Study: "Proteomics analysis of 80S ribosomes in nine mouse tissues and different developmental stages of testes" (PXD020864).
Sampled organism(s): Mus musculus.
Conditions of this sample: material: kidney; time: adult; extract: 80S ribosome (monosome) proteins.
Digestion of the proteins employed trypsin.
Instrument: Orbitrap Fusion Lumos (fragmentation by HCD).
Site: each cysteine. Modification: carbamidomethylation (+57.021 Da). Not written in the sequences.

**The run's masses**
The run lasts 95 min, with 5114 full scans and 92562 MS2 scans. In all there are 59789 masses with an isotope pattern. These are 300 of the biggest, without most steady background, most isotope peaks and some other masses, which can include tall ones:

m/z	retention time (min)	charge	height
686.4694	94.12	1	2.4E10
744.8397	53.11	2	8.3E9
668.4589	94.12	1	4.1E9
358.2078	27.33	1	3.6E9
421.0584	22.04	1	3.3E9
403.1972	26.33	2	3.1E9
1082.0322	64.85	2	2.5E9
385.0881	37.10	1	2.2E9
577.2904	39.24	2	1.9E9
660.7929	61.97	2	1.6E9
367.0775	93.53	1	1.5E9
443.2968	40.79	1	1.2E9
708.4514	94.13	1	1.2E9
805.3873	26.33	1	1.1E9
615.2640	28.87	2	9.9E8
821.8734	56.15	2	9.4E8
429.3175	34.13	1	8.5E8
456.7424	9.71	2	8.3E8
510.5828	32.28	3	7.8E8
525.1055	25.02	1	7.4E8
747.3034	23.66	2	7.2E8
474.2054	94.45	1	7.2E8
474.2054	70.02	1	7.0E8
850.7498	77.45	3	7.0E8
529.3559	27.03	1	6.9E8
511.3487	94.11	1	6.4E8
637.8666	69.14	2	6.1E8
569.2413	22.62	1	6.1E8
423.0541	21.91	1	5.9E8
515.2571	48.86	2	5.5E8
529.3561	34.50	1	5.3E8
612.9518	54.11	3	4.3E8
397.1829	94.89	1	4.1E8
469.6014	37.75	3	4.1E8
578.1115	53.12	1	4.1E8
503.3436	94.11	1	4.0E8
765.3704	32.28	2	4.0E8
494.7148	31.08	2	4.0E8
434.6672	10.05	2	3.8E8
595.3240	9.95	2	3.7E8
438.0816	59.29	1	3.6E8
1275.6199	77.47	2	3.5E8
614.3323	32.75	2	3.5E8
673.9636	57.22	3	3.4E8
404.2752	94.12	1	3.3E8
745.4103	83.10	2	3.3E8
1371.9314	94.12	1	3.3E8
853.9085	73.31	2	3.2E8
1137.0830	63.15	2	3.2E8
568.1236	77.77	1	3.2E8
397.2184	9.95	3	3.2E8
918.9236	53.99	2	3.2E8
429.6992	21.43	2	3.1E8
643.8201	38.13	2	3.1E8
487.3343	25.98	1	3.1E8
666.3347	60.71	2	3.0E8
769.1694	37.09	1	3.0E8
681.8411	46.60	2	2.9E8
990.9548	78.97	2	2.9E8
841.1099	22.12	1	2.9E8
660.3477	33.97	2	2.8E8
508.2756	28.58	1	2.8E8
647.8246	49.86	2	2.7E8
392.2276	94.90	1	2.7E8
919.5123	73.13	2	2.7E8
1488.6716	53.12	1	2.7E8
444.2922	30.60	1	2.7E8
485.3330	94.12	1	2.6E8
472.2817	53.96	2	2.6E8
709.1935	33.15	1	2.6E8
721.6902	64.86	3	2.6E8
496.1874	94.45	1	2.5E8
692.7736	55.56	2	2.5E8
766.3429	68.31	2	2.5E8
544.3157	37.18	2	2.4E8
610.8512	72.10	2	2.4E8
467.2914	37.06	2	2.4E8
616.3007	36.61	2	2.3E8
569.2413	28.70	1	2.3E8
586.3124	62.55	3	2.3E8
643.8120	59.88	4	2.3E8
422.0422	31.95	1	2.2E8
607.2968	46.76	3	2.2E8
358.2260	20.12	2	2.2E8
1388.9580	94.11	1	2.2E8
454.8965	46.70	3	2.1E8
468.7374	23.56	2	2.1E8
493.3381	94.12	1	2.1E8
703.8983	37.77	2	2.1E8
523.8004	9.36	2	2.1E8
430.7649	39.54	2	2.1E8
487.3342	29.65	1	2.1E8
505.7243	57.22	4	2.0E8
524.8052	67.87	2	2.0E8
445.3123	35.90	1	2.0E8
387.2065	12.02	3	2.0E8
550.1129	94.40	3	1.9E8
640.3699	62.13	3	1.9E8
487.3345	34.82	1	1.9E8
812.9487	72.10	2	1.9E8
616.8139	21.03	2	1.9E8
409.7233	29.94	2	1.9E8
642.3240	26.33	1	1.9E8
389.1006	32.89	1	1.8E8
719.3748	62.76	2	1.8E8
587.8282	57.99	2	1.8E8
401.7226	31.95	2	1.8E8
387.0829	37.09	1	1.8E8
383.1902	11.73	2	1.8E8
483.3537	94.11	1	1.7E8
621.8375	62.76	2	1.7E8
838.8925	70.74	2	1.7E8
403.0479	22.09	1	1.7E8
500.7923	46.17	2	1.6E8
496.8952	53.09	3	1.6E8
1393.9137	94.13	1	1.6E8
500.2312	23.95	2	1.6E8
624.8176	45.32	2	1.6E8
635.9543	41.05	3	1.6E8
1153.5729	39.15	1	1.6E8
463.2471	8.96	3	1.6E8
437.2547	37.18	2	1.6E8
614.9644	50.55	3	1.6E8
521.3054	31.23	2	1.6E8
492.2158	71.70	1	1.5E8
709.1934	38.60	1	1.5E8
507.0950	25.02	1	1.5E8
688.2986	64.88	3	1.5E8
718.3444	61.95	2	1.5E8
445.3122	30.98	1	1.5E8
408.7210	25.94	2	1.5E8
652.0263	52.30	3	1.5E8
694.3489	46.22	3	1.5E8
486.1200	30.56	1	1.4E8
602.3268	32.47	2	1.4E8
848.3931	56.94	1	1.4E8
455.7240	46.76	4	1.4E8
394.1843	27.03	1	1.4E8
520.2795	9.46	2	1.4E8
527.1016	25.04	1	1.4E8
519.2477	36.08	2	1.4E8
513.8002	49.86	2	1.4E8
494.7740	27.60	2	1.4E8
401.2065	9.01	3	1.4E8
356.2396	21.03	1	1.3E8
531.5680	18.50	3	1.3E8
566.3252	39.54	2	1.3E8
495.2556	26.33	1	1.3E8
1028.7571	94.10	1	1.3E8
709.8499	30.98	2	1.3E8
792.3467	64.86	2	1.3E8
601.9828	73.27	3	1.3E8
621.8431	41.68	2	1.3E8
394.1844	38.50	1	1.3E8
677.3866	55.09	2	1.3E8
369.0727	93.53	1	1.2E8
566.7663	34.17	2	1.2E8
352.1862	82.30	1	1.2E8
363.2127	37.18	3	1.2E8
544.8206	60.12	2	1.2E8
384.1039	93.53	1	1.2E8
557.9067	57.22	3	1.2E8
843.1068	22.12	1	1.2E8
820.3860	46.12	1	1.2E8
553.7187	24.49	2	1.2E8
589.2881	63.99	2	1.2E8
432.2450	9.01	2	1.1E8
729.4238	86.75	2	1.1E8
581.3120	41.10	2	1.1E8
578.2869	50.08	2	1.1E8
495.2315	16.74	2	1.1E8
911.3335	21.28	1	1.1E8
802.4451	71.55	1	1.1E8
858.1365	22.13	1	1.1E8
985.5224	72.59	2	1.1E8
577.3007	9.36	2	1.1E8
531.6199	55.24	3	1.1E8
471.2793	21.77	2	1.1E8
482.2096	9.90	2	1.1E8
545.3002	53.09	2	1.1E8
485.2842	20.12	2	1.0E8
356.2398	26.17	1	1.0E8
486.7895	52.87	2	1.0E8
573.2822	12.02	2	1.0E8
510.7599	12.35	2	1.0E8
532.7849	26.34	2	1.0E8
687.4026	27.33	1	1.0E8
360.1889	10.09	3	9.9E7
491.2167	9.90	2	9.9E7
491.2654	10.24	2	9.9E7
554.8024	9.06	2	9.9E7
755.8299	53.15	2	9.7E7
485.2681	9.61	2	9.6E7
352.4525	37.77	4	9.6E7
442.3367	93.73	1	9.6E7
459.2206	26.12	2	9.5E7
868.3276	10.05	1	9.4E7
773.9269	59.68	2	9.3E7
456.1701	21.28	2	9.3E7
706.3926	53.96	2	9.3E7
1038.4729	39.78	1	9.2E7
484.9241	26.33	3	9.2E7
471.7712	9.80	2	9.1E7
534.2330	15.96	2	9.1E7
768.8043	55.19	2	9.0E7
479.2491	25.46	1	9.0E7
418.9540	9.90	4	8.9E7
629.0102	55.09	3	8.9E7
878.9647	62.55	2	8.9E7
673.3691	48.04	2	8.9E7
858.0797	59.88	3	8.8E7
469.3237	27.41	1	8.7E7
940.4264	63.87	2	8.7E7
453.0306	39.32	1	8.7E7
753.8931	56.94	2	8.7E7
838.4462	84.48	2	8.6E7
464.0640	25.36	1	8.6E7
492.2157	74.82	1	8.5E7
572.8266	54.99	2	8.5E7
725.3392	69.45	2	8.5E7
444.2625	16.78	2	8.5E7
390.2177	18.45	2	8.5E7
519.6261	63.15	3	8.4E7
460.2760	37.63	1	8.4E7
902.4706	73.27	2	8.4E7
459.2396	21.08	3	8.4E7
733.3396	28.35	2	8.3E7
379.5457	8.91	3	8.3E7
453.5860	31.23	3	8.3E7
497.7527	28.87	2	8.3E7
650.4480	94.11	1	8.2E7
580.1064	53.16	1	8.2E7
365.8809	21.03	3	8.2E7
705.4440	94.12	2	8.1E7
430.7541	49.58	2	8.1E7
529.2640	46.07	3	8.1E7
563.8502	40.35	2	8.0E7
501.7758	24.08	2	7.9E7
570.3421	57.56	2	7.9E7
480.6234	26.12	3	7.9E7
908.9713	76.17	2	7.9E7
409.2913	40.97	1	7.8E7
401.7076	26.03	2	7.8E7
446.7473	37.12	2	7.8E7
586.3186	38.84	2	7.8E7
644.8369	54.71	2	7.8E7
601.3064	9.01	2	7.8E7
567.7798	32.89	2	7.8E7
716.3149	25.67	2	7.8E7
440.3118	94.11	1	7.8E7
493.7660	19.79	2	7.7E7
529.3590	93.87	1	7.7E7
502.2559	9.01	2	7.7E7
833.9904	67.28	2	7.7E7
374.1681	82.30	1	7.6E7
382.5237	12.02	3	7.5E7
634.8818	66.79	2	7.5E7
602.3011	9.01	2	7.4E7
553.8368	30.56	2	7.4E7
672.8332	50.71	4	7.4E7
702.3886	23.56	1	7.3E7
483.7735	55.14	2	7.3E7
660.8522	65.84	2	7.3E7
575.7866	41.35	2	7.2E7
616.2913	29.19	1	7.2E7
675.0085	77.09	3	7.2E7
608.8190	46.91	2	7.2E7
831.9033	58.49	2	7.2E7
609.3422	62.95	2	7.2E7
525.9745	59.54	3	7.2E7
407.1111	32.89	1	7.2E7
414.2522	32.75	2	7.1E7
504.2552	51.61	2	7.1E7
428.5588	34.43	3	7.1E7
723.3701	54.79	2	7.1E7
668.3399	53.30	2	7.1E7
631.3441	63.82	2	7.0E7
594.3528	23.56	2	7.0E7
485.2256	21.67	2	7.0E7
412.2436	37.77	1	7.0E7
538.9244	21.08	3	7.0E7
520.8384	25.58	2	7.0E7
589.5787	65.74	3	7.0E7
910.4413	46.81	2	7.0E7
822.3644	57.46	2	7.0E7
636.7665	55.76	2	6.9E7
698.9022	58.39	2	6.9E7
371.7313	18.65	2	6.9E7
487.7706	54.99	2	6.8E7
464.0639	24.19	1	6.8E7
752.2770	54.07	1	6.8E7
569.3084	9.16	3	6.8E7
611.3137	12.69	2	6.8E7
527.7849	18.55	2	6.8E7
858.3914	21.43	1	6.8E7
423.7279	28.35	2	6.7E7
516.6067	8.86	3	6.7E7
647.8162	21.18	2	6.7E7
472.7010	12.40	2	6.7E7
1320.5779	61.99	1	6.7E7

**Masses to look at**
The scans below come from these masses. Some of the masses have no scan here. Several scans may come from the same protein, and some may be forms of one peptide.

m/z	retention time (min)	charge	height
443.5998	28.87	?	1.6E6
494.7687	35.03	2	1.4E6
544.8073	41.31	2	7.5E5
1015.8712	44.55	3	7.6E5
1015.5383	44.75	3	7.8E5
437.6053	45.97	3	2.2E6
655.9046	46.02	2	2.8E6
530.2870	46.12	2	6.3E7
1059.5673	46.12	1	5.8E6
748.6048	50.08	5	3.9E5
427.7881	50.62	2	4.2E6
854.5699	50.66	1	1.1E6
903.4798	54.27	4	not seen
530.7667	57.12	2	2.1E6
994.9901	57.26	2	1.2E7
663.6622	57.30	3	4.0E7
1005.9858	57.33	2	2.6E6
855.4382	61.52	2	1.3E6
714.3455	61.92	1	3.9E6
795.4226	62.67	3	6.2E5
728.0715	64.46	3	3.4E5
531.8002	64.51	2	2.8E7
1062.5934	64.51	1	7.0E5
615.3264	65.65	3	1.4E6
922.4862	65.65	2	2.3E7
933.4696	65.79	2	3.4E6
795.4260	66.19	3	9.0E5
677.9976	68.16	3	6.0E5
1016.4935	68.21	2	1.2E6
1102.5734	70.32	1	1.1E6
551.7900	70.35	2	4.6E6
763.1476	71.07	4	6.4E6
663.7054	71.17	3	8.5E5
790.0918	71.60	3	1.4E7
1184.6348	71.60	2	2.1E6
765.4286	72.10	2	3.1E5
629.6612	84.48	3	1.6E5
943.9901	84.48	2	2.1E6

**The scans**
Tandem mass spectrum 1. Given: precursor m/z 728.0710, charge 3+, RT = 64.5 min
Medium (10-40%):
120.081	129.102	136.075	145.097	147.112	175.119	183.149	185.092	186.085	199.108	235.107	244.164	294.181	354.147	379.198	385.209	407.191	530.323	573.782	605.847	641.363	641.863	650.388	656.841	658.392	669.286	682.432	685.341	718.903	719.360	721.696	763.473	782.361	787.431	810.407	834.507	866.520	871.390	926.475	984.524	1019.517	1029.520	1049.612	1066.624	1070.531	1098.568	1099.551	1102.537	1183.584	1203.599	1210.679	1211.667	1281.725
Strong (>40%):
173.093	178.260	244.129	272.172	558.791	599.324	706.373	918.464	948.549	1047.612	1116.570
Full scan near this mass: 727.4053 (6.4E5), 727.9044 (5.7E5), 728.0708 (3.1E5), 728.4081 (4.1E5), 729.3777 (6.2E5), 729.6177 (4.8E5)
Ranked matches:
* PIKVLMPSLSPTMEQGNIVK [0.99]
From: Pyruvate dehydrogenase protein X component, mitochondrial (Pdhx, Q8BKZ9)
Interpreted peaks: 129.102 [y1-18] | 147.112 [y1] | 183.149 [a2] | 385.209 [y7-18^2] | 530.323 [y5] | 558.791 [y10^2] | 641.363 [y6-17] | 658.392 [y6] | 682.432 [b6] | 787.431 [y7] | 866.520 [b8] | 918.464 [y8] | 1019.517 [y9] | 1049.612 [b10-17] | 1066.624 [b10] | 1098.568 [y10-18] | 1099.551 [y10-17] | 1116.570 [y10] | 1203.599 [y11]

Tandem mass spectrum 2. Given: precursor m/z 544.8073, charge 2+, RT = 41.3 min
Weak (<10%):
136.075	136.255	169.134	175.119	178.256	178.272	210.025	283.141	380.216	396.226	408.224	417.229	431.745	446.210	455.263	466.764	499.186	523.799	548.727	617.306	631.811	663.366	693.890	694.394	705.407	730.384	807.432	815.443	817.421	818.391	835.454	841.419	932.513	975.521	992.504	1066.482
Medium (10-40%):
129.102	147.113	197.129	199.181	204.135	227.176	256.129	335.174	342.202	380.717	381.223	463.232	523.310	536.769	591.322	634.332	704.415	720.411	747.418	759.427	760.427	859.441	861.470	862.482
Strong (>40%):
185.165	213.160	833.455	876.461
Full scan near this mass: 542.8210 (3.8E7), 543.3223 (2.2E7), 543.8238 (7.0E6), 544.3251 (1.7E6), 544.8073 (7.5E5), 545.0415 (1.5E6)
Ranked matches:
* LVELK(carb)QMGK [0.90]
From: Pyruvate dehydrogenase protein X component, mitochondrial (Pdhx, Q8BKZ9)
Interpreted peaks: 129.102 [y1-18] | 147.113 [y1] | 185.165 [a2] | 204.135 [y2] | 213.160 [b2] | 335.174 [y3] | 342.202 [b3] | 446.210 [y4-17] | 463.232 [y4] | 617.306 [y5-17] | 634.332 [y5] | 730.384 [y6-17] | 747.418 [y6] | 859.441 [y7-17] | 876.461 [y7] | 975.521 [y8]

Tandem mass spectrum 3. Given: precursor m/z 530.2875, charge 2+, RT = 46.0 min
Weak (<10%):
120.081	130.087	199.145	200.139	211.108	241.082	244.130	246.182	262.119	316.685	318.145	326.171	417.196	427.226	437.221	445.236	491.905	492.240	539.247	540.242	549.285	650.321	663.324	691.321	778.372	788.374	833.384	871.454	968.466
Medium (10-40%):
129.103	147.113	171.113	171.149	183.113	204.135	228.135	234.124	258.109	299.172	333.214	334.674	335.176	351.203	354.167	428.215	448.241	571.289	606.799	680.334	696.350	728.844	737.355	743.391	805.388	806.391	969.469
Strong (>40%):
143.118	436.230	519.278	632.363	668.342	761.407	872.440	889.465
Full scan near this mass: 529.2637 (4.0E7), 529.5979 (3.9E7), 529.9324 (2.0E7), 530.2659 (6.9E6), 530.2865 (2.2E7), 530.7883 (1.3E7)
Ranked matches:
* GIQEIADSVK [0.99]
From: Pyruvate dehydrogenase protein X component, mitochondrial (Pdhx, Q8BKZ9)
Interpreted peaks: 129.103 [y1-18] | 130.087 [y1-17] | 143.118 [a2] | 147.113 [y1] | 171.113 [b2] | 246.182 [y2] | 258.109 [int. QE] | 299.172 [b3] | 316.685 [y6^2] | 333.214 [y3] | 428.215 [b4] | 436.230 [y8-18^2] | 445.236 [y8^2] | 448.241 [y4] | 519.278 [y5] | 632.363 [y6] | 743.391 [y7-18] | 761.407 [y7] | 871.454 [y8-18] | 872.440 [y8-17] | 889.465 [y8]
Another precursor seems to contribute: INFDKYHPGYFGK (3+), giving 204.135 [y2] | 228.135 [b2] | 351.203 [y3] | 571.289 [y5] | 668.342 [y6] | 968.466 [y8]

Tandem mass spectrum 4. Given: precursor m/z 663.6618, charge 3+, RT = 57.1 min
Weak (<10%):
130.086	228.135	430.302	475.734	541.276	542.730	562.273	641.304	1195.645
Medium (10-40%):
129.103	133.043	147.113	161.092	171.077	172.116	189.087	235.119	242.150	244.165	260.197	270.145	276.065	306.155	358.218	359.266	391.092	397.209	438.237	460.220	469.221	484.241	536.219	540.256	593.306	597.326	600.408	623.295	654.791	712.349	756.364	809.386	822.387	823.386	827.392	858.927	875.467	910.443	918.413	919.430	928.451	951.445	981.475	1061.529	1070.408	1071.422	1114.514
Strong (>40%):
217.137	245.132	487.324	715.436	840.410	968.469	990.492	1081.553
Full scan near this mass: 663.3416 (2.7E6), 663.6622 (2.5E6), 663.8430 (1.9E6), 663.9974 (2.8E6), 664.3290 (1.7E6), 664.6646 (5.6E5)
Ranked matches:
* STVPHAYATADCDLGAVLK [0.99]
From: Pyruvate dehydrogenase protein X component, mitochondrial (Pdhx, Q8BKZ9)
Interpreted peaks: 129.103 [y1-18] | 130.086 [y1-17] | 133.043 [imm C(cam)] | 147.113 [y1] | 161.092 [a2] | 171.077 [b2-18] | 189.087 [b2] | 228.135 [int. GAV] | 235.119 [int. PH] | 242.150 [int. LGA] | 244.165 [y5^2] | 260.197 [y2] | 270.145 [b3-18] | 276.065 [int. DC] | 306.155 [int. PHA] | 358.218 [y7^2] | 359.266 [y3] | 391.092 [int. DCD] | 430.302 [y4] | 438.237 [y8^2] | 469.221 [int. PHAY] | 487.324 [y5] | 540.256 [int. PHAYA] | 593.306 [b6] | 600.408 [y6] | 641.304 [int. PHAYAT] | 715.436 [y7] | 756.364 [b7] | 875.467 [y8] | 910.443 [b9-18] | 928.451 [b9] | 981.475 [b10-18] | 990.492 [y9] | 1061.529 [y10] | 1114.514 [b11]

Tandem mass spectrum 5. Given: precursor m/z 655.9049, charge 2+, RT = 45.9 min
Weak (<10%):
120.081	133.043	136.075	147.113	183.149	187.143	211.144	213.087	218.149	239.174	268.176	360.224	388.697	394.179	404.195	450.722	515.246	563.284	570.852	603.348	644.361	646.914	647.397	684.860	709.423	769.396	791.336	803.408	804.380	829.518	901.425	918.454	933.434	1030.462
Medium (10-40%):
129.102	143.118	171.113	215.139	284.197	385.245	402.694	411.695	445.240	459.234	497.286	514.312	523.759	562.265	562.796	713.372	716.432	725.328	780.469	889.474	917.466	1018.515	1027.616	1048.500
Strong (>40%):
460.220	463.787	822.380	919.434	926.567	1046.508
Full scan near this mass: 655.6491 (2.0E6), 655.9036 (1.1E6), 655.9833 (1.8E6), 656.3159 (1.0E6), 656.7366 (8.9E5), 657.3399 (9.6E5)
Ranked matches:
* GLITPIIKDAAAK [0.99]
From: Pyruvate dehydrogenase protein X component, mitochondrial (Pdhx, Q8BKZ9)
Interpreted peaks: 129.102 [y1-18] | 143.118 [a2] | 147.113 [y1] | 171.113 [b2] | 218.149 [y2] | 284.197 [b3] | 360.224 [y4] | 385.245 [b4] | 463.787 [y9^2] | 514.312 [y10^2] | 570.852 [y11^2] | 603.348 [y6] | 647.397 [prec-17^2] | 716.432 [y7] | 829.518 [y8] | 926.567 [y9] | 1027.616 [y10]

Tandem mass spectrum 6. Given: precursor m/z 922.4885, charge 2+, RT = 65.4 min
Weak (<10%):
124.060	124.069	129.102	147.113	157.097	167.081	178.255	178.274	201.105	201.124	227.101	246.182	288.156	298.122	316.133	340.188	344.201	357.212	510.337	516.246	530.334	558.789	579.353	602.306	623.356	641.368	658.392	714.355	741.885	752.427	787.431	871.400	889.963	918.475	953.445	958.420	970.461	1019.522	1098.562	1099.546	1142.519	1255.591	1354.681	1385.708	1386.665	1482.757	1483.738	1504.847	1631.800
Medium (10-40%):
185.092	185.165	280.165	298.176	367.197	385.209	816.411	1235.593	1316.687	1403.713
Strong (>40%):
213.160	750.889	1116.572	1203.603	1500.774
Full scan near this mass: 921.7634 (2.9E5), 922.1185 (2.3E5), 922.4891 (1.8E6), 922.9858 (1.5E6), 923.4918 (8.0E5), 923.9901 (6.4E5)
Relative to scan 1, this peptide measures about 338.23 Da lighter. Shared peaks include that scan's y5, y6, y7, y8, y9, y10, y10^2 and y11. Shifted by that mass: that scan's b6 to 344.201 (b3 here).
Ranked matches:
* VLMPSLSPTMEQGNIVK [0.99]
From: Pyruvate dehydrogenase protein X component, mitochondrial (Pdhx, Q8BKZ9)
Interpreted peaks: 129.102 [y1-18] | 147.113 [y1] | 157.097 [int. PS-28] | 167.081 [int. PS-18] | 185.092 [int. PS] | 185.165 [a2] | 201.124 [int. SL] | 213.160 [b2] | 246.182 [y2] | 280.165 [int. PSL-18] | 288.156 [int. SLS] | 298.122 [int. MPS-18] | 298.176 [int. PSL] | 316.133 [int. MPS] | 344.201 [b3] | 385.209 [int. PSLS] | 530.334 [y5] | 558.789 [y10^2] | 602.306 [y11^2] | 623.356 [b6-18] | 641.368 [b6] | 658.392 [y6] | 741.885 [y14-18^2] | 750.889 [y14^2] | 787.431 [y7] | 816.411 [y15^2] | 918.475 [y8] | 1019.522 [y9] | 1098.562 [y10-18] | 1099.546 [y10-17] | 1116.572 [y10] | 1203.603 [y11] | 1316.687 [y12] | 1385.708 [y13-18] | 1403.713 [y13] | 1482.757 [y14-18] | 1483.738 [y14-17] | 1500.774 [y14] | 1631.800 [y15]

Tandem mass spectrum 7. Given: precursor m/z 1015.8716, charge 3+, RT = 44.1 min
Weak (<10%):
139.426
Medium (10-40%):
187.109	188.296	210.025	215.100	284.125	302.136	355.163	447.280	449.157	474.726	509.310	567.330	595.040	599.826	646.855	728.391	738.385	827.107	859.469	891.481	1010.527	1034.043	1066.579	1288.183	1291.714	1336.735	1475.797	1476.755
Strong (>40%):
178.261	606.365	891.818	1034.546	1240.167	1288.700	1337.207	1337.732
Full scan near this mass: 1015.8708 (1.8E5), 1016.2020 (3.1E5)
Ranked matches:
* DVSAPPPVSKPPAPTQPSPQPQIPCPARK as its M+1 isotope [0.60]
* DVSAPPPVSKPPAPTQ(deam)PSPQPQIPCPARK [0.20]
The 1 Da shift has two readings: isotope or deamidation.
From: Pyruvate dehydrogenase protein X component, mitochondrial (Pdhx, Q8BKZ9)
Interpreted peaks, taking the likeliest candidate: 187.109 [a2] | 215.100 [b2] | 284.125 [b3-18] | 302.136 [b3] | 355.163 [b4-18] | 509.310 [int. PPVSK] | 606.365 [int. PPPVSK] | 728.391 [y6] | 738.385 [y13^2] | 1034.043 [y19^2] | 1034.546 [y19^2 iso1] | 1066.579 [y9] | 1288.183 [y24^2] | 1291.714 [y11] | 1336.735 [y25^2] | 1475.797 [y13]

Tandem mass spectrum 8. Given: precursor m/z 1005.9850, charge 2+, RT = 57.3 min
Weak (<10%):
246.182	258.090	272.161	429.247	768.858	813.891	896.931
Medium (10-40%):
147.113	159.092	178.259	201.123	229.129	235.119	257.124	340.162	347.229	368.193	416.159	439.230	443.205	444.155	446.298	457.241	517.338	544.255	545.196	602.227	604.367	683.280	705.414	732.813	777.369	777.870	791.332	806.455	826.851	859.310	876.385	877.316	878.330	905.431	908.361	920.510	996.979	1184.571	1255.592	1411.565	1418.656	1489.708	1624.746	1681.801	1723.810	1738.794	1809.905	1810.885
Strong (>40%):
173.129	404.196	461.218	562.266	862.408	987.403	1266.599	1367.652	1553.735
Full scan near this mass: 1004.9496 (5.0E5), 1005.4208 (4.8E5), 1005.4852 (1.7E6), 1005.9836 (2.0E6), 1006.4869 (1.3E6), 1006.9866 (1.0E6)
Ranked matches:
* STVPHAYATADCDLGAVLK + a sodium ion in place of a proton (+21.982 Da) (site open) [0.90]
From: Pyruvate dehydrogenase protein X component, mitochondrial (Pdhx, Q8BKZ9)
Interpreted peaks: 147.113 [y1] | 791.332 [b15^2] | 813.891 [y15^2] | 826.851 [b16^2] | 862.408 [y16^2] | 876.385 [b17^2] | 996.979 [prec-18^2] | 1184.571 [y11] | 1255.592 [y12] | 1411.565 [b13] | 1418.656 [y13] | 1489.708 [y14] | 1723.810 [y16]

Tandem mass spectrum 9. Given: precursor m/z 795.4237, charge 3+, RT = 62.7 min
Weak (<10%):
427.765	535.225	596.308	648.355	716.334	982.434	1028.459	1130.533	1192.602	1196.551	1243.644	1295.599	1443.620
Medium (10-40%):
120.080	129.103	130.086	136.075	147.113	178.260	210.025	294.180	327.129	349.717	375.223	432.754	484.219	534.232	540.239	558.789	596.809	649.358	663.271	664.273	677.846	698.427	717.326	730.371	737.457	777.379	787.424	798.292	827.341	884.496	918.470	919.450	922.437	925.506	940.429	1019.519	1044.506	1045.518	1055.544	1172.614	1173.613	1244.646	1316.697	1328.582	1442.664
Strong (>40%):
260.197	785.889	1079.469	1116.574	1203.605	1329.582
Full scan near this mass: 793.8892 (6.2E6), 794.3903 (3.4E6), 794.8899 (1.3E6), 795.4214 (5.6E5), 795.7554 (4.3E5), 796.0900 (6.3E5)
Compared with scan 1, the neutral mass is about 202.06 Da heavier. Shared peaks include that scan's y1, y7, y8, y9, y10, y10^2 and y11. Shifted by that mass: that scan's b6 to 884.496 (b8 here).
Ranked matches:
* ADPIKVLM(ox)PSLSPTMEQGNIVK [0.90]
From: Pyruvate dehydrogenase protein X component, mitochondrial (Pdhx, Q8BKZ9)
Interpreted peaks: 129.103 [y1-18] | 130.086 [y1-17] | 147.113 [y1] | 558.789 [y10^2] | 698.427 [int. PIKVLM(ox)] | 737.457 [b7] | 787.424 [y7] | 884.496 [b8] | 918.470 [y8] | 919.450 [b17-17^2] | 1019.519 [y9] | 1116.574 [y10] | 1203.605 [y11] | 1316.697 [y12]

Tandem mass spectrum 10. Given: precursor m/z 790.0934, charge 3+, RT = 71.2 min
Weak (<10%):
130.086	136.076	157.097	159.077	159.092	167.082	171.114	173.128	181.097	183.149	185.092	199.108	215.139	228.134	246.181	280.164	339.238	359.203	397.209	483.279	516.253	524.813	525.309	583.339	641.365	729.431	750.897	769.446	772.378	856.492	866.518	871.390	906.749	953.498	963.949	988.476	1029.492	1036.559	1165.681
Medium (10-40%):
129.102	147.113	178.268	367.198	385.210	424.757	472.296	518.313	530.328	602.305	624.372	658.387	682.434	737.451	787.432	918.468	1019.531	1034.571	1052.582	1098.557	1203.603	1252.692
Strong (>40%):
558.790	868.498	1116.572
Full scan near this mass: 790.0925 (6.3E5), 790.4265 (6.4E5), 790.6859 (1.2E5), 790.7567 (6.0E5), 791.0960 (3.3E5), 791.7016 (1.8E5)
Against scan 9, the neutral mass is about 15.99 Da lighter. Recurring here: that scan's b7, y1, y7, y8, y9, y10, y10^2 and y11. Moved by the same mass: that scan's b8 to 868.498.
Ranked matches:
* ADPIKVLMPSLSPTMEQGNIVK [0.99]
From: Pyruvate dehydrogenase protein X component, mitochondrial (Pdhx, Q8BKZ9)
Interpreted peaks: 129.102 [y1-18] | 130.086 [y1-17] | 147.113 [y1] | 157.097 [int. PS-28] | 159.077 [a2] | 167.082 [int. PS-18] | 171.114 [int. PT-28] | 181.097 [int. PT-18] | 185.092 [int. PS] | 199.108 [int. PT] | 228.134 [int. NI] | 246.181 [y2] | 339.238 [int. PIK] | 385.210 [y7-18^2] | 397.209 [b4] | 472.296 [int. KVLM] | 483.279 [b9^2] | 525.309 [b5] | 530.328 [y5] | 558.790 [y10^2] | 583.339 [b11^2] | 602.305 [y11^2] | 624.372 [b6] | 641.365 [y6-17] | 658.387 [y6] | 682.434 [int. PIKVLM] | 737.451 [b7] | 750.897 [y14^2] | 787.432 [y7] | 868.498 [b8] | 918.468 [y8] | 1019.531 [y9] | 1034.571 [b10-18] | 1052.582 [b10] | 1098.557 [y10-18] | 1116.572 [y10] | 1165.681 [b11] | 1203.603 [y11] | 1252.692 [b12]

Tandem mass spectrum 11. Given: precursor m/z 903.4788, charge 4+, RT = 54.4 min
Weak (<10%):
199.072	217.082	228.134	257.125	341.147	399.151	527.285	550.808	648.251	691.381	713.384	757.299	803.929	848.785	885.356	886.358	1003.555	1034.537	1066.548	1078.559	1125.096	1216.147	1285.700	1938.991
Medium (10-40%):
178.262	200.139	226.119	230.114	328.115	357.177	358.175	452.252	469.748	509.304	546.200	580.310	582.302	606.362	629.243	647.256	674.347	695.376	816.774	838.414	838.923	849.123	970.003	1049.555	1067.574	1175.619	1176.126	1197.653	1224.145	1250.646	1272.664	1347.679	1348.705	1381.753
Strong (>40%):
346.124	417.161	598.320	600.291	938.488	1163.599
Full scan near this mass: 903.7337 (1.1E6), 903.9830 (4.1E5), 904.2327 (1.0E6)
Ranked matches:
* QVEIPKDVSAPPPVSKPPAPTQPSPQPQIPCPAR [0.90]
From: Pyruvate dehydrogenase protein X component, mitochondrial (Pdhx, Q8BKZ9)
Interpreted peaks: 200.139 [a2] | 226.119 [int. QP] | 228.134 [b2] | 230.114 [int. TQ] | 357.177 [b3] | 452.252 [b4-18] | 469.748 [y8^2] | 527.285 [int. PKDVS] | 582.302 [y10^2] | 598.320 [int. PKDVSA] | 600.291 [y5] | 606.362 [int. PPPVSK] | 674.347 [y12^2] | 713.384 [y6] | 816.774 [b24^3] | 848.785 [y24^3] | 849.123 [b25^3] | 938.488 [y8] | 970.003 [y18^2] | 1049.555 [b10-18] | 1066.548 [y9] | 1067.574 [b10] | 1163.599 [y10] | 1175.619 [y22^2] | 1176.126 [y22^2 iso1] | 1216.147 [b24-17^2] | 1224.145 [y23^2] | 1250.646 [y11] | 1272.664 [y24^2] | 1347.679 [y12] | 1938.991 [y18]

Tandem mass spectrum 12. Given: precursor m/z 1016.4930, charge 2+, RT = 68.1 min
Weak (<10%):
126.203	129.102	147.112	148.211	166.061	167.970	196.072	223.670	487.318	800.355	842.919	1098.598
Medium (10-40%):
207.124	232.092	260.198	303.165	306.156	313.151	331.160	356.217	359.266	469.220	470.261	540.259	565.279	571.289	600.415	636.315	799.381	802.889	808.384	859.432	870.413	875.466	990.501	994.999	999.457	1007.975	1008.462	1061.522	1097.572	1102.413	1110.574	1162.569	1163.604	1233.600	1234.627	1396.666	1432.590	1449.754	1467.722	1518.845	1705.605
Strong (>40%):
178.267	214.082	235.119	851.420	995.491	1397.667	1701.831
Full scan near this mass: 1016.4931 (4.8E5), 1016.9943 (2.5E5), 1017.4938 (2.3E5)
Against scan 4, this peptide measures about 43.01 Da heavier. Shared peaks include that scan's y1, y2, y3, y5, y6, y8, y9 and y10. Shifted by that mass: that scan's b2 to 232.092, b6 to 636.315, b7 to 799.381.
Ranked matches:
* (carb)-STVPHAYATADCDLGAVLK [0.85]
From: Pyruvate dehydrogenase protein X component, mitochondrial (Pdhx, Q8BKZ9)
Interpreted peaks: 129.102 [y1-18] | 147.112 [y1] | 207.124 [int. PH-28] | 214.082 [b2-18] | 232.092 [b2] | 235.119 [int. PH] | 260.198 [y2] | 303.165 [a3] | 306.156 [int. PHA] | 313.151 [b3-18] | 331.160 [b3] | 359.266 [y3] | 469.220 [int. PHAY] | 487.318 [y5] | 540.259 [int. PHAYA] | 565.279 [b5] | 600.415 [y6] | 636.315 [b6] | 799.381 [b7] | 802.889 [y15^2] | 842.919 [y16-17^2] | 851.420 [y16^2] | 870.413 [b8] | 875.466 [y8] | 990.501 [y9] | 1007.975 [prec-17^2] | 1061.522 [y10] | 1162.569 [y11] | 1233.600 [y12] | 1396.666 [y13] | 1397.667 [y13 iso1] | 1432.590 [b13] | 1467.722 [y14] | 1701.831 [y16]

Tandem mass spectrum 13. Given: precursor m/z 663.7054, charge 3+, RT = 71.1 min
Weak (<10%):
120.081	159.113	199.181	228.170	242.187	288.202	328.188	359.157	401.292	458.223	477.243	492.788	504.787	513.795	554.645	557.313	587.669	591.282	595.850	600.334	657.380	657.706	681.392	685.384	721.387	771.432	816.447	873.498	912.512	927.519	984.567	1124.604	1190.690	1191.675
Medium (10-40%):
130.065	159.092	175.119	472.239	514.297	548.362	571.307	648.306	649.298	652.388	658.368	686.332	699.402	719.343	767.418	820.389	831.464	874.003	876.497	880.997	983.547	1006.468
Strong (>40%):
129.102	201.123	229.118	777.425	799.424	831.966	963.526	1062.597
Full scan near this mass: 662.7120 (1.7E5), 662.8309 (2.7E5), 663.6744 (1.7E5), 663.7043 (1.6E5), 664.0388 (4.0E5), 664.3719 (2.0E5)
Ranked matches:
* DLVKDDIKVSVNDFIIR [0.99]
From: Pyruvate dehydrogenase protein X component, mitochondrial (Pdhx, Q8BKZ9)
Interpreted peaks: 120.081 [imm F] | 175.119 [y1] | 201.123 [a2] | 228.170 [int. VK] | 229.118 [b2] | 242.187 [int. IK] | 288.202 [y2] | 328.188 [b3] | 359.157 [int. KDD] | 401.292 [y3] | 458.223 [int. VKDD] | 472.239 [int. KDDI] | 504.787 [b9-18^2] | 513.795 [b9^2] | 514.297 [b9^2 iso1] | 548.362 [y4] | 554.645 [y14^3] | 557.313 [b10^2] | 571.307 [b5] | 587.669 [y15^3] | 595.850 [y10^2] | 652.388 [y11^2] | 657.706 [prec-18^3] | 686.332 [b6] | 721.387 [b13^2] | 767.418 [y13^2] | 777.425 [y6] | 799.424 [b7] | 831.464 [y14^2] | 831.966 [y14^2 iso1] | 876.497 [y7] | 880.997 [y15^2] | 927.519 [b8] | 963.526 [y8] | 1062.597 [y9] | 1190.690 [y10]

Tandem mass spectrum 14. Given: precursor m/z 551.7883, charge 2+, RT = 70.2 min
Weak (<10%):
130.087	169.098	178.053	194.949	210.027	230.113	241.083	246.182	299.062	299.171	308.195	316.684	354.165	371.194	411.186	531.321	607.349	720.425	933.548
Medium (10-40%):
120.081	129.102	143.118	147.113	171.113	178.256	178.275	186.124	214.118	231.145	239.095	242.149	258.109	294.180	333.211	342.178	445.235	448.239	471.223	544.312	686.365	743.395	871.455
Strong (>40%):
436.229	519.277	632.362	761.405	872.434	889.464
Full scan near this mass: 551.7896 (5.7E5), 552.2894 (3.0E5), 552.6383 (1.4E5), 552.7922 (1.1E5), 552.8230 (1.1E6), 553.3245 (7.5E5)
Compared with scan 3, the neutral mass is about 43.00 Da heavier. The peaks in common include that scan's y3, y4, y5, y6, y6^2, y7, y8 and y8^2. Moved by the same mass: that scan's b2 to 214.118, b3 to 342.178, b4 to 471.223.
Ranked matches:
* (carb)-GIQEIADSVK [0.85]
From: Pyruvate dehydrogenase protein X component, mitochondrial (Pdhx, Q8BKZ9)
Interpreted peaks: 129.102 [y1-18] | 130.087 [y1-17] | 147.113 [y1] | 186.124 [a2] | 214.118 [b2] | 230.113 [int. QE-28] | 242.149 [int. IQ] | 246.182 [y2] | 258.109 [int. QE] | 316.684 [y6^2] | 333.211 [y3] | 342.178 [b3] | 371.194 [int. IQE] | 436.229 [y8-18^2] | 445.235 [y8^2] | 448.239 [y4] | 471.223 [b4] | 519.277 [y5] | 632.362 [y6] | 743.395 [y7-18] | 761.405 [y7] | 871.455 [y8-18] | 872.434 [y8-17] | 889.464 [y8]

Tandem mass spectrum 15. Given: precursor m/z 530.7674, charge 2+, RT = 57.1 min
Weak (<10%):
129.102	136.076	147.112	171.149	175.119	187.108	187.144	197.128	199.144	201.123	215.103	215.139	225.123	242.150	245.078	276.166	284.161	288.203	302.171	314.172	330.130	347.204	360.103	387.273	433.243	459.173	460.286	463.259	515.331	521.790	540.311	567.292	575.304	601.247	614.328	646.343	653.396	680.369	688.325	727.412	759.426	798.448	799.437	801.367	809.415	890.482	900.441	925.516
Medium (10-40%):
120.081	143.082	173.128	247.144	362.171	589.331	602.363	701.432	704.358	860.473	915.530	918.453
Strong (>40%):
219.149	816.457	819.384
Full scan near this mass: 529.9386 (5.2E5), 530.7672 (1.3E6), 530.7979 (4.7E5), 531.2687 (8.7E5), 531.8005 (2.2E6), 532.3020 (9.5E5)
Ranked matches:
* (carb)-VVDDELATR [0.75]
From: Pyruvate dehydrogenase protein X component, mitochondrial (Pdhx, Q8BKZ9), if the peptide is right
Interpreted peaks: 143.082 [b1] | 175.119 [y1] | 242.150 [b2] | 276.166 [y2] | 314.172 [int. ELA] | 330.130 [int. VDD] | 347.204 [y3] | 360.103 [int. DDE] | 459.173 [int. VDDE] | 460.286 [y4] | 589.331 [y5] | 601.247 [b5] | 704.358 [y6] | 801.367 [y7-18] | 819.384 [y7] | 900.441 [y8-18] | 918.453 [y8]

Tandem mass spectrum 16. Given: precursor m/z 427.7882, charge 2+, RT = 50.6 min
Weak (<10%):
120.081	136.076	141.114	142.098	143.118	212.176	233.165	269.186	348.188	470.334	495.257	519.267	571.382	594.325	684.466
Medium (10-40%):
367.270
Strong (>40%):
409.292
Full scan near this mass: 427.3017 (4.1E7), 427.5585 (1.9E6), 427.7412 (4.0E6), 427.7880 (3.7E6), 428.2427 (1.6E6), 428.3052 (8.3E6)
Ranked matches:
* GLITPIIK [0.90]
From: Pyruvate dehydrogenase protein X component, mitochondrial (Pdhx, Q8BKZ9)
Interpreted peaks: 143.118 [a2] | 470.334 [y4] | 571.382 [y5] | 684.466 [y6]

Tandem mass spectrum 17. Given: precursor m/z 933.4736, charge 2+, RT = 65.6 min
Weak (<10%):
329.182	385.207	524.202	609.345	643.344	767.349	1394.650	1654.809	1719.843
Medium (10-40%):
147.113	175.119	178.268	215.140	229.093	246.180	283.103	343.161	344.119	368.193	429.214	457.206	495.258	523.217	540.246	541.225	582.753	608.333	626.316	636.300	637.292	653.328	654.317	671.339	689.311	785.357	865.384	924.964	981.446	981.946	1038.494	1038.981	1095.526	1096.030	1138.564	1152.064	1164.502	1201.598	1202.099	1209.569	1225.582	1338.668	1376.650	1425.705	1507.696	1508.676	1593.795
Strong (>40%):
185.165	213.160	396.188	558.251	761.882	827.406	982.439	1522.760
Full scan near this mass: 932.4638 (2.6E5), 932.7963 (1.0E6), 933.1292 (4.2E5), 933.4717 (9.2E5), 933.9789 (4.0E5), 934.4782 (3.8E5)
Against scan 6, this peptide measures about 21.97 Da heavier. Shared peaks include scan 6's b2, y1 and y2. Shifted by that mass: scan 6's y10 to 1138.564, y11 to 1225.582, y12 to 1338.668, y13 to 1425.705, y14 to 1522.760.
Ranked matches:
* VLMPSLSPTMEQGNIVK with a sodium ion in place of a proton (+21.982 Da) (unlocalised) [0.90]
From: Pyruvate dehydrogenase protein X component, mitochondrial (Pdhx, Q8BKZ9)
Interpreted peaks: 147.113 [y1] | 185.165 [a2] | 213.160 [b2] | 246.180 [y2] | 385.207 [int. PSLS] | 429.214 [int. LMPS] | 761.882 [y14^2] | 827.406 [y15^2] | 924.964 [prec-17^2] | 1138.564 [y10] | 1225.582 [y11] | 1338.668 [y12] | 1425.705 [y13] | 1507.696 [b14] | 1522.760 [y14] | 1719.843 [b16]

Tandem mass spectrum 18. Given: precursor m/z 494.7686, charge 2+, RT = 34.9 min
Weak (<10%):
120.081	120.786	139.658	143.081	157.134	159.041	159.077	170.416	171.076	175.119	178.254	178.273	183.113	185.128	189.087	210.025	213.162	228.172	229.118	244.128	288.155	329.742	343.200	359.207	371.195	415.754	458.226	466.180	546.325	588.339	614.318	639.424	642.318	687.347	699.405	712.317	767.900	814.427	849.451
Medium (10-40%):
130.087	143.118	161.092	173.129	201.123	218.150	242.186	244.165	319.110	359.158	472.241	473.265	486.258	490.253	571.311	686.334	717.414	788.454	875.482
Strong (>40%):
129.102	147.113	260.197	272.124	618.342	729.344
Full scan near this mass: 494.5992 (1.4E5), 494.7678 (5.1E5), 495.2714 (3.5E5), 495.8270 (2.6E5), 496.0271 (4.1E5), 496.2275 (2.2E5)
Ranked matches:
* (carb)-DLVKDDIK [0.90]
From: Pyruvate dehydrogenase protein X component, mitochondrial (Pdhx, Q8BKZ9)
Interpreted peaks: 129.102 [y1-18] | 130.087 [y1-17] | 147.113 [y1] | 159.041 [b1] | 201.123 [int. DI-28] | 213.162 [int. LV] | 228.172 [int. VK] | 229.118 [int. DI] | 242.186 [y2-18] | 244.128 [a2] | 260.197 [y2] | 272.124 [b2] | 343.200 [a3] | 359.158 [int. KDD] | 359.207 [y6^2] | 371.195 [b3] | 415.754 [y7^2] | 458.226 [int. VKDD] | 472.241 [y4-18] | 486.258 [prec-17^2] | 490.253 [y4] | 614.318 [b5] | 618.342 [y5] | 699.405 [y6-18] | 712.317 [b6-17] | 717.414 [y6] | 729.344 [b6]

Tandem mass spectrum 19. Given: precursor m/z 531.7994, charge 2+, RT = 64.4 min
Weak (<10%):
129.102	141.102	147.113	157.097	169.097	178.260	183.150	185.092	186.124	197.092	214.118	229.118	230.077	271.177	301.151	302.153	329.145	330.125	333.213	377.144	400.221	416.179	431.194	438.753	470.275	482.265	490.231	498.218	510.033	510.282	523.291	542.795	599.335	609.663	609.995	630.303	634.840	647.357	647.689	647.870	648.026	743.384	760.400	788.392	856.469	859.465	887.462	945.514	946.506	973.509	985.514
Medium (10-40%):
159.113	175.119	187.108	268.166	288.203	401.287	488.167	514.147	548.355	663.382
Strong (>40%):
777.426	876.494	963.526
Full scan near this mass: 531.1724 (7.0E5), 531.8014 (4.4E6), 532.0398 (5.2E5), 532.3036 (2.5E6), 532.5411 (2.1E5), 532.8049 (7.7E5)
Against scan 13, the neutral mass is about 926.51 Da lighter. The peaks in common include scan 13's y1, y2, y3, y4, y6, y7 and y8.
Ranked matches:
* VSVNDFIIR [0.99]
From: Pyruvate dehydrogenase protein X component, mitochondrial (Pdhx, Q8BKZ9)
Interpreted peaks: 159.113 [a2] | 169.097 [b2-18] | 175.119 [y1] | 186.124 [int. VN-28] | 187.108 [b2] | 214.118 [int. VN] | 230.077 [int. ND] | 268.166 [b3-18] | 271.177 [y2-17] | 288.203 [y2] | 301.151 [int. SVN] | 329.145 [int. VND] | 377.144 [int. NDF] | 400.221 [b4] | 401.287 [y3] | 416.179 [int. SVND] | 438.753 [y7^2] | 482.265 [y8^2] | 490.231 [int. NDFI] | 498.218 [b5-17] | 523.291 [prec-17^2] | 548.355 [y4] | 663.382 [y5] | 760.400 [y6-17] | 777.426 [y6] | 859.465 [y7-17] | 876.494 [y7] | 945.514 [y8-18] | 946.506 [y8-17] | 963.526 [y8]
Another precursor seems to contribute: SPLDEKEKLVELLCHSVK (4+), giving 147.113 [y1] | 185.092 [b2] | 333.213 [y3] | 470.275 [y4] | 630.303 [y5] | 743.384 [y6] | 856.469 [y7] | 985.514 [y8]

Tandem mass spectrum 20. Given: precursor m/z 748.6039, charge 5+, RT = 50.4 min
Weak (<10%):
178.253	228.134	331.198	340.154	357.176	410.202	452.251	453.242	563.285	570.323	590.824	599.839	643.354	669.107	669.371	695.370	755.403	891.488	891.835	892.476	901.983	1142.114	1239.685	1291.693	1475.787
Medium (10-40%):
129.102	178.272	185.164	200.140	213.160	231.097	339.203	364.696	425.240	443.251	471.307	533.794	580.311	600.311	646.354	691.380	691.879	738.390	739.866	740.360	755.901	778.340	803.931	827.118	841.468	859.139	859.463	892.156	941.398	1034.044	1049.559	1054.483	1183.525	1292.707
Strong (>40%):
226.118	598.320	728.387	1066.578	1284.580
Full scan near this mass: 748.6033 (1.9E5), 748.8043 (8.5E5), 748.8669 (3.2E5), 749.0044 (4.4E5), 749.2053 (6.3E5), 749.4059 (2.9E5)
Relative to scan 11, the neutral mass is about 128.10 Da heavier. The peaks in common include that scan's b2 and b3. Moved by the same mass, divided by the ion's charge: that scan's y5 to 728.387 (y6 here), y6 to 841.468 (y7 here), y8 to 1066.578 (y9 here), y8^2 to 533.794 (y9^2 here), y10 to 1291.693 (y11 here).
Ranked matches:
* QVEIPKDVSAPPPVSKPPAPTQPSPQPQIPCPARK [0.90]
From: Pyruvate dehydrogenase protein X component, mitochondrial (Pdhx, Q8BKZ9)
Interpreted peaks: 129.102 [y1-18] | 200.140 [a2] | 226.118 [int. QP] | 228.134 [b2] | 339.203 [b6-18^2] | 340.154 [b3-17] | 357.176 [b3] | 364.696 [y6^2] | 410.202 [int. QPSP] | 452.251 [b4-18] | 453.242 [b4-17] | 471.307 [y4] | 533.794 [y9^2] | 598.320 [int. PKDVSA] | 646.354 [y11^2] | 728.387 [y6] | 738.390 [y13^2] | 755.403 [b22^3] | 841.468 [y7] | 859.139 [y24^3] | 891.488 [y25^3] | 892.476 [b8-17] | 1034.044 [y19^2] | 1049.559 [b10-18] | 1066.578 [y9] | 1239.685 [y23^2] | 1291.693 [y11] | 1292.707 [y11 iso1] | 1475.787 [y13]
Another precursor seems to contribute: VITELYQENEMK (2+), giving 213.160 [b2] | 443.251 [b4] | 778.340 [y6] | 941.398 [y7] | 1054.483 [y8] | 1183.525 [y9] | 1284.580 [y10]

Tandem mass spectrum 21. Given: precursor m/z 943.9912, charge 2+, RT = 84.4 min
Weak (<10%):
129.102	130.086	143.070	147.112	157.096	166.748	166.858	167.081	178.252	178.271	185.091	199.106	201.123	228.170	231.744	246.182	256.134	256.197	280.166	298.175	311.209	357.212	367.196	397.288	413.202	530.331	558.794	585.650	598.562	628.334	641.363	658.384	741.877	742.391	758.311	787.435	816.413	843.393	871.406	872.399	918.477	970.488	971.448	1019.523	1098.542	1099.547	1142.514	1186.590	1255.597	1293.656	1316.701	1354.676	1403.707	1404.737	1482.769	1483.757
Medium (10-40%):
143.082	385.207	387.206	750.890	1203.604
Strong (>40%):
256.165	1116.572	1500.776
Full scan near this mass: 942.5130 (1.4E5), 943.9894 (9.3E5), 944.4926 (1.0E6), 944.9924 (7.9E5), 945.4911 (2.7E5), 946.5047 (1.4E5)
Compared with scan 6, this peptide measures about 43.01 Da heavier. Shared peaks include that scan's y10, y10^2, y11, y12, y13, y14, y14^2 and y15^2. Moved by the same mass: that scan's b2 to 256.165, b3 to 387.206.
Ranked matches:
* (carb)-VLMPSLSPTMEQGNIVK [0.85]
From: Pyruvate dehydrogenase protein X component, mitochondrial (Pdhx, Q8BKZ9)
Interpreted peaks: 129.102 [y1-18] | 130.086 [y1-17] | 143.082 [b1] | 147.112 [y1] | 157.096 [int. PS-28] | 167.081 [int. PS-18] | 185.091 [int. PS] | 199.106 [int. PT] | 201.123 [int. SL] | 228.170 [a2] | 246.182 [y2] | 256.165 [b2] | 280.166 [int. PSL-18] | 298.175 [int. PSL] | 385.207 [int. PSLS] | 387.206 [b3] | 530.331 [y5] | 558.794 [y10^2] | 641.363 [y6-17] | 658.384 [y6] | 741.877 [y14-18^2] | 750.890 [y14^2] | 787.435 [y7] | 816.413 [y15^2] | 918.477 [y8] | 1019.523 [y9] | 1099.547 [y10-17] | 1116.572 [y10] | 1186.590 [y11-17] | 1203.604 [y11] | 1316.701 [y12] | 1403.707 [y13] | 1482.769 [y14-18] | 1483.757 [y14-17] | 1500.776 [y14]

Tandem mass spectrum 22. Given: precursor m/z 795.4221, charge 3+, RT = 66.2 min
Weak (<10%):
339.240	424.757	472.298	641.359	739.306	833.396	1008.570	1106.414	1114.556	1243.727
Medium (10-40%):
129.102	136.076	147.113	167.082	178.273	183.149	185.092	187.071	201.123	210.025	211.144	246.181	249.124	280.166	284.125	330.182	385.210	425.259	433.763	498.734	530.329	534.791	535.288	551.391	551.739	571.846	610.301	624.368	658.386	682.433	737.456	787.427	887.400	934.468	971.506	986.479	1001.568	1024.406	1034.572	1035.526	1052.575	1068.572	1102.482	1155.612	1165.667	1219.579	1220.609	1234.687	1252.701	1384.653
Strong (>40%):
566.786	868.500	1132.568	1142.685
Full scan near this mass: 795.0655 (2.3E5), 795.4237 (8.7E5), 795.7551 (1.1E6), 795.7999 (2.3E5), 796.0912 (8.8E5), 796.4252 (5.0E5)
The same precursor as scan 9, but 3 min later. A modification may sit on another residue here, which would move the fragments between the two sites. The peaks in common include that scan's b7, y1 and y7.
Ranked matches:
* ADPIKVLMPSLSPTM(ox)EQGNIVK [0.99]
From: Pyruvate dehydrogenase protein X component, mitochondrial (Pdhx, Q8BKZ9)
Interpreted peaks: 129.102 [y1-18] | 147.113 [y1] | 167.082 [int. PS-18] | 183.149 [int. PI-28] | 185.092 [int. PS] | 187.071 [b2] | 201.123 [int. SL] | 211.144 [int. PI] | 246.181 [y2] | 284.125 [b3] | 339.240 [int. PIK] | 385.210 [y7-18^2] | 472.298 [int. KVLM] | 530.329 [y5] | 534.791 [y10-64^2] | 535.288 [y10-64^2 iso1] | 551.391 [int. PIKVL] | 566.786 [y10^2] | 610.301 [y11^2] | 624.368 [b6] | 641.359 [y6-17] | 658.386 [y6] | 682.433 [int. PIKVLM] | 737.456 [b7] | 787.427 [y7] | 868.500 [b8] | 934.468 [y8] | 1034.572 [b10-18] | 1035.526 [y9] | 1052.575 [b10] | 1068.572 [y10-64] | 1114.556 [y10-18] | 1132.568 [y10] | 1165.667 [b11] | 1219.579 [y11] | 1234.687 [b12-18] | 1252.701 [b12]

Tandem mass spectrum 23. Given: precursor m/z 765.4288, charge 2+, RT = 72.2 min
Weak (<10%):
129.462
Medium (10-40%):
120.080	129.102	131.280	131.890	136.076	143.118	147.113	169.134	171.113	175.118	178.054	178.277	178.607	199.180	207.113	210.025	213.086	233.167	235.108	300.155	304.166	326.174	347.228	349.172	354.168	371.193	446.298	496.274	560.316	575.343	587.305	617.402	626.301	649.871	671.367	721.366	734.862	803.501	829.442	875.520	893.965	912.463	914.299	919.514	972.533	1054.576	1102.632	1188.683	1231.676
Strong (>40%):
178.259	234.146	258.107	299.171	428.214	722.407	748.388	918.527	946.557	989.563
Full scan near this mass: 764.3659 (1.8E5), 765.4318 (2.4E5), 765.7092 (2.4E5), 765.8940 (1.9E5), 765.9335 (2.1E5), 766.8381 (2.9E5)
Against scan 3, the neutral mass is about 470.28 Da heavier. Shared peaks include scan 3's b2, b3, b4 and y1. Shifted by that mass: that scan's y3 to 803.501 (y7 here), y4 to 918.527 (y8 here), y5 to 989.563 (y9 here), y7 to 1231.676 (y11 here).
Ranked matches:
* GIQEIADSVK(carb)VLSK [0.90]
From: Pyruvate dehydrogenase protein X component, mitochondrial (Pdhx, Q8BKZ9)
Interpreted peaks: 129.102 [y1-18] | 143.118 [a2] | 147.113 [y1] | 171.113 [b2] | 234.146 [y2] | 299.171 [b3] | 300.155 [int. IAD] | 347.228 [y3] | 371.193 [int. IQE] | 428.214 [b4] | 446.298 [y4] | 617.402 [y5] | 671.367 [y12-18^2] | 803.501 [y7] | 918.527 [y8] | 972.533 [y9-17] | 989.563 [y9] | 1231.676 [y11]

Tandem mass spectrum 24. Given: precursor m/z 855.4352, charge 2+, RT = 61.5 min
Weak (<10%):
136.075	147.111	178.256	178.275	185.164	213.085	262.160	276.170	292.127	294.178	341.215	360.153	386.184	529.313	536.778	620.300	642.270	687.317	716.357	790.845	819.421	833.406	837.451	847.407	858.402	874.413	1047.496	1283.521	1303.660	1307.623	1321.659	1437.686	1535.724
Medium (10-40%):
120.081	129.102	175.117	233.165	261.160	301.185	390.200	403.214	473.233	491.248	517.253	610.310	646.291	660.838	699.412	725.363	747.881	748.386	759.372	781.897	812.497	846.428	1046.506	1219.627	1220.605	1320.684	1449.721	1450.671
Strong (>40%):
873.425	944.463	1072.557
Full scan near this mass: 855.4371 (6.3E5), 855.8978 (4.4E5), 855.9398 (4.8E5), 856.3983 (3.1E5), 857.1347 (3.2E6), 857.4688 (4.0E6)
Ranked matches:
* FLETFKANLENPMR [0.99]
From: Pyruvate dehydrogenase protein X component, mitochondrial (Pdhx, Q8BKZ9)
Interpreted peaks: 120.081 [imm F] | 175.117 [y1] | 233.165 [a2] | 261.160 [b2] | 276.170 [int. FK] | 386.184 [y3-17] | 390.200 [b3] | 403.214 [y3] | 473.233 [b4-18] | 491.248 [b4] | 517.253 [y4] | 536.778 [y9^2] | 610.310 [y10^2] | 620.300 [b5-18] | 646.291 [y5] | 660.838 [y11^2] | 716.357 [y12-18^2] | 725.363 [y12^2] | 759.372 [y6] | 781.897 [y13^2] | 837.451 [b7] | 846.428 [prec-18^2] | 873.425 [y7] | 944.463 [y8] | 1072.557 [y9] | 1219.627 [y10] | 1303.660 [y11-17] | 1320.684 [y11] | 1449.721 [y12]

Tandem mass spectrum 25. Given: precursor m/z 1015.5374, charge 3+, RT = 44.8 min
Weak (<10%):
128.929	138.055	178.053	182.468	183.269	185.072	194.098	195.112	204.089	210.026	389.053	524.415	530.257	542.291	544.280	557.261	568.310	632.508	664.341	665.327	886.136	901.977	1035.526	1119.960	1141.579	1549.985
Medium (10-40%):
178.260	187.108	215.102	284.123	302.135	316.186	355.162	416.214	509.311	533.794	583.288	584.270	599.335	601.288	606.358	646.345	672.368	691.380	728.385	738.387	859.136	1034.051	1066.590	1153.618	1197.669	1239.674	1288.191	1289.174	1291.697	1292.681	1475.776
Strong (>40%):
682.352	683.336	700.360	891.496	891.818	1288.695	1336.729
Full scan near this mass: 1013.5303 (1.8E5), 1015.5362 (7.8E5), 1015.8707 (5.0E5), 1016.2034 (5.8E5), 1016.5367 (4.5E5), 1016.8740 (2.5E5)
Against scan 20, this peptide measures about 694.39 Da lighter. Shared peaks include scan 20's y9, y9^2, y11, y11^2, y13, y13^2, y19^2 and y23^2.
Ranked matches:
* DVSAPPPVSKPPAPTQPSPQPQIPCPARK [0.90]
From: Pyruvate dehydrogenase protein X component, mitochondrial (Pdhx, Q8BKZ9)
Interpreted peaks: 187.108 [a2] | 215.102 [b2] | 284.123 [b3-18] | 302.135 [b3] | 355.162 [b4-18] | 509.311 [int. PPVSK] | 533.794 [y9^2] | 606.358 [int. PPPVSK] | 646.345 [y11^2] | 664.341 [b7] | 728.385 [y6] | 738.387 [y13^2] | 1034.051 [y19^2] | 1066.590 [y9] | 1239.674 [y23^2] | 1288.191 [y24^2] | 1288.695 [y24^2 iso1] | 1291.697 [y11] | 1336.729 [y25^2] | 1475.776 [y13]

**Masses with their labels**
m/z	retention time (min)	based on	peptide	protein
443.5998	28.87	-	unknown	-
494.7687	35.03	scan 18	(carb)-DLVKDDIK	Pdhx
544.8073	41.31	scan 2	LVELK(carb)QMGK	Pdhx
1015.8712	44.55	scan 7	DVSAPPPVSKPPAPTQPSPQPQIPCPARK as its M+1 isotope (uncertain)	Pdhx
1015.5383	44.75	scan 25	DVSAPPPVSKPPAPTQPSPQPQIPCPARK	Pdhx
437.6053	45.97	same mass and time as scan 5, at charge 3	GLITPIIKDAAAK	Pdhx
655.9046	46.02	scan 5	GLITPIIKDAAAK	Pdhx
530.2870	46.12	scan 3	GIQEIADSVK	Pdhx
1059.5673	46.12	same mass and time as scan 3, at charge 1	GIQEIADSVK	Pdhx
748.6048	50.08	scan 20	QVEIPKDVSAPPPVSKPPAPTQPSPQPQIPCPARK	Pdhx
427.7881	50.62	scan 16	GLITPIIK	Pdhx
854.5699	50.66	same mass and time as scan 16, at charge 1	GLITPIIK	Pdhx
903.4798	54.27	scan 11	QVEIPKDVSAPPPVSKPPAPTQPSPQPQIPCPAR	Pdhx
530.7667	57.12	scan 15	(carb)-VVDDELATR (uncertain)	Pdhx, if the peptide is right
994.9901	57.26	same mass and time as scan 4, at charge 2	STVPHAYATADCDLGAVLK	Pdhx
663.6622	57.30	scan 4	STVPHAYATADCDLGAVLK	Pdhx
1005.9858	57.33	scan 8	STVPHAYATADCDLGAVLK with a sodium ion in place of a proton (+21.982 Da) (unlocalised)	Pdhx
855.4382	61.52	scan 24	FLETFKANLENPMR	Pdhx
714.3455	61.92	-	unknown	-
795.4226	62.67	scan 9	ADPIKVLM(ox)PSLSPTMEQGNIVK	Pdhx
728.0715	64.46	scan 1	PIKVLMPSLSPTMEQGNIVK	Pdhx
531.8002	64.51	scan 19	VSVNDFIIR	Pdhx
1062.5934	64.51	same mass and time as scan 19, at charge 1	VSVNDFIIR	Pdhx
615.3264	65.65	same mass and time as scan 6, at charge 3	VLMPSLSPTMEQGNIVK	Pdhx
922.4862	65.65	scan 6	VLMPSLSPTMEQGNIVK	Pdhx
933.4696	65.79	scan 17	VLMPSLSPTMEQGNIVK, carrying a sodium ion in place of a proton (+21.982 Da) at an undetermined site	Pdhx
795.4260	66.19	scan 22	ADPIKVLMPSLSPTM(ox)EQGNIVK	Pdhx
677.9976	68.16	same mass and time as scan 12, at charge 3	(carb)-STVPHAYATADCDLGAVLK	Pdhx
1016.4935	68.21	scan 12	(carb)-STVPHAYATADCDLGAVLK	Pdhx
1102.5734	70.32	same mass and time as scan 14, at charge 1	(carb)-GIQEIADSVK	Pdhx
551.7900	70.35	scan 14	(carb)-GIQEIADSVK	Pdhx
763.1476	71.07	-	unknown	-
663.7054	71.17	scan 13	DLVKDDIKVSVNDFIIR	Pdhx
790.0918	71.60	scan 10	ADPIKVLMPSLSPTMEQGNIVK	Pdhx
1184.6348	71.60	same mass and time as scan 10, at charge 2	ADPIKVLMPSLSPTMEQGNIVK	Pdhx
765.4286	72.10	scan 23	GIQEIADSVK(carb)VLSK	Pdhx
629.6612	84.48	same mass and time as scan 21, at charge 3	(carb)-VLMPSLSPTMEQGNIVK	Pdhx
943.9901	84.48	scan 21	(carb)-VLMPSLSPTMEQGNIVK	Pdhx

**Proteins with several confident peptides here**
- Scans 1, 2, 3, 4, 5, 6, 7, 8, 9, 10, 11, 12, 13, 14, 16, 17, 18, 19, 20, 21, 22, 23, 24 and 25: 16 peptides of Pyruvate dehydrogenase protein X component, mitochondrial (Pdhx, Q8BKZ9). These scans cover residues 54-75, 140-174, 219-227, 296-314, 318-334, 372-398 and 486-499 of its 501 residues. Scan 15 may belong here too.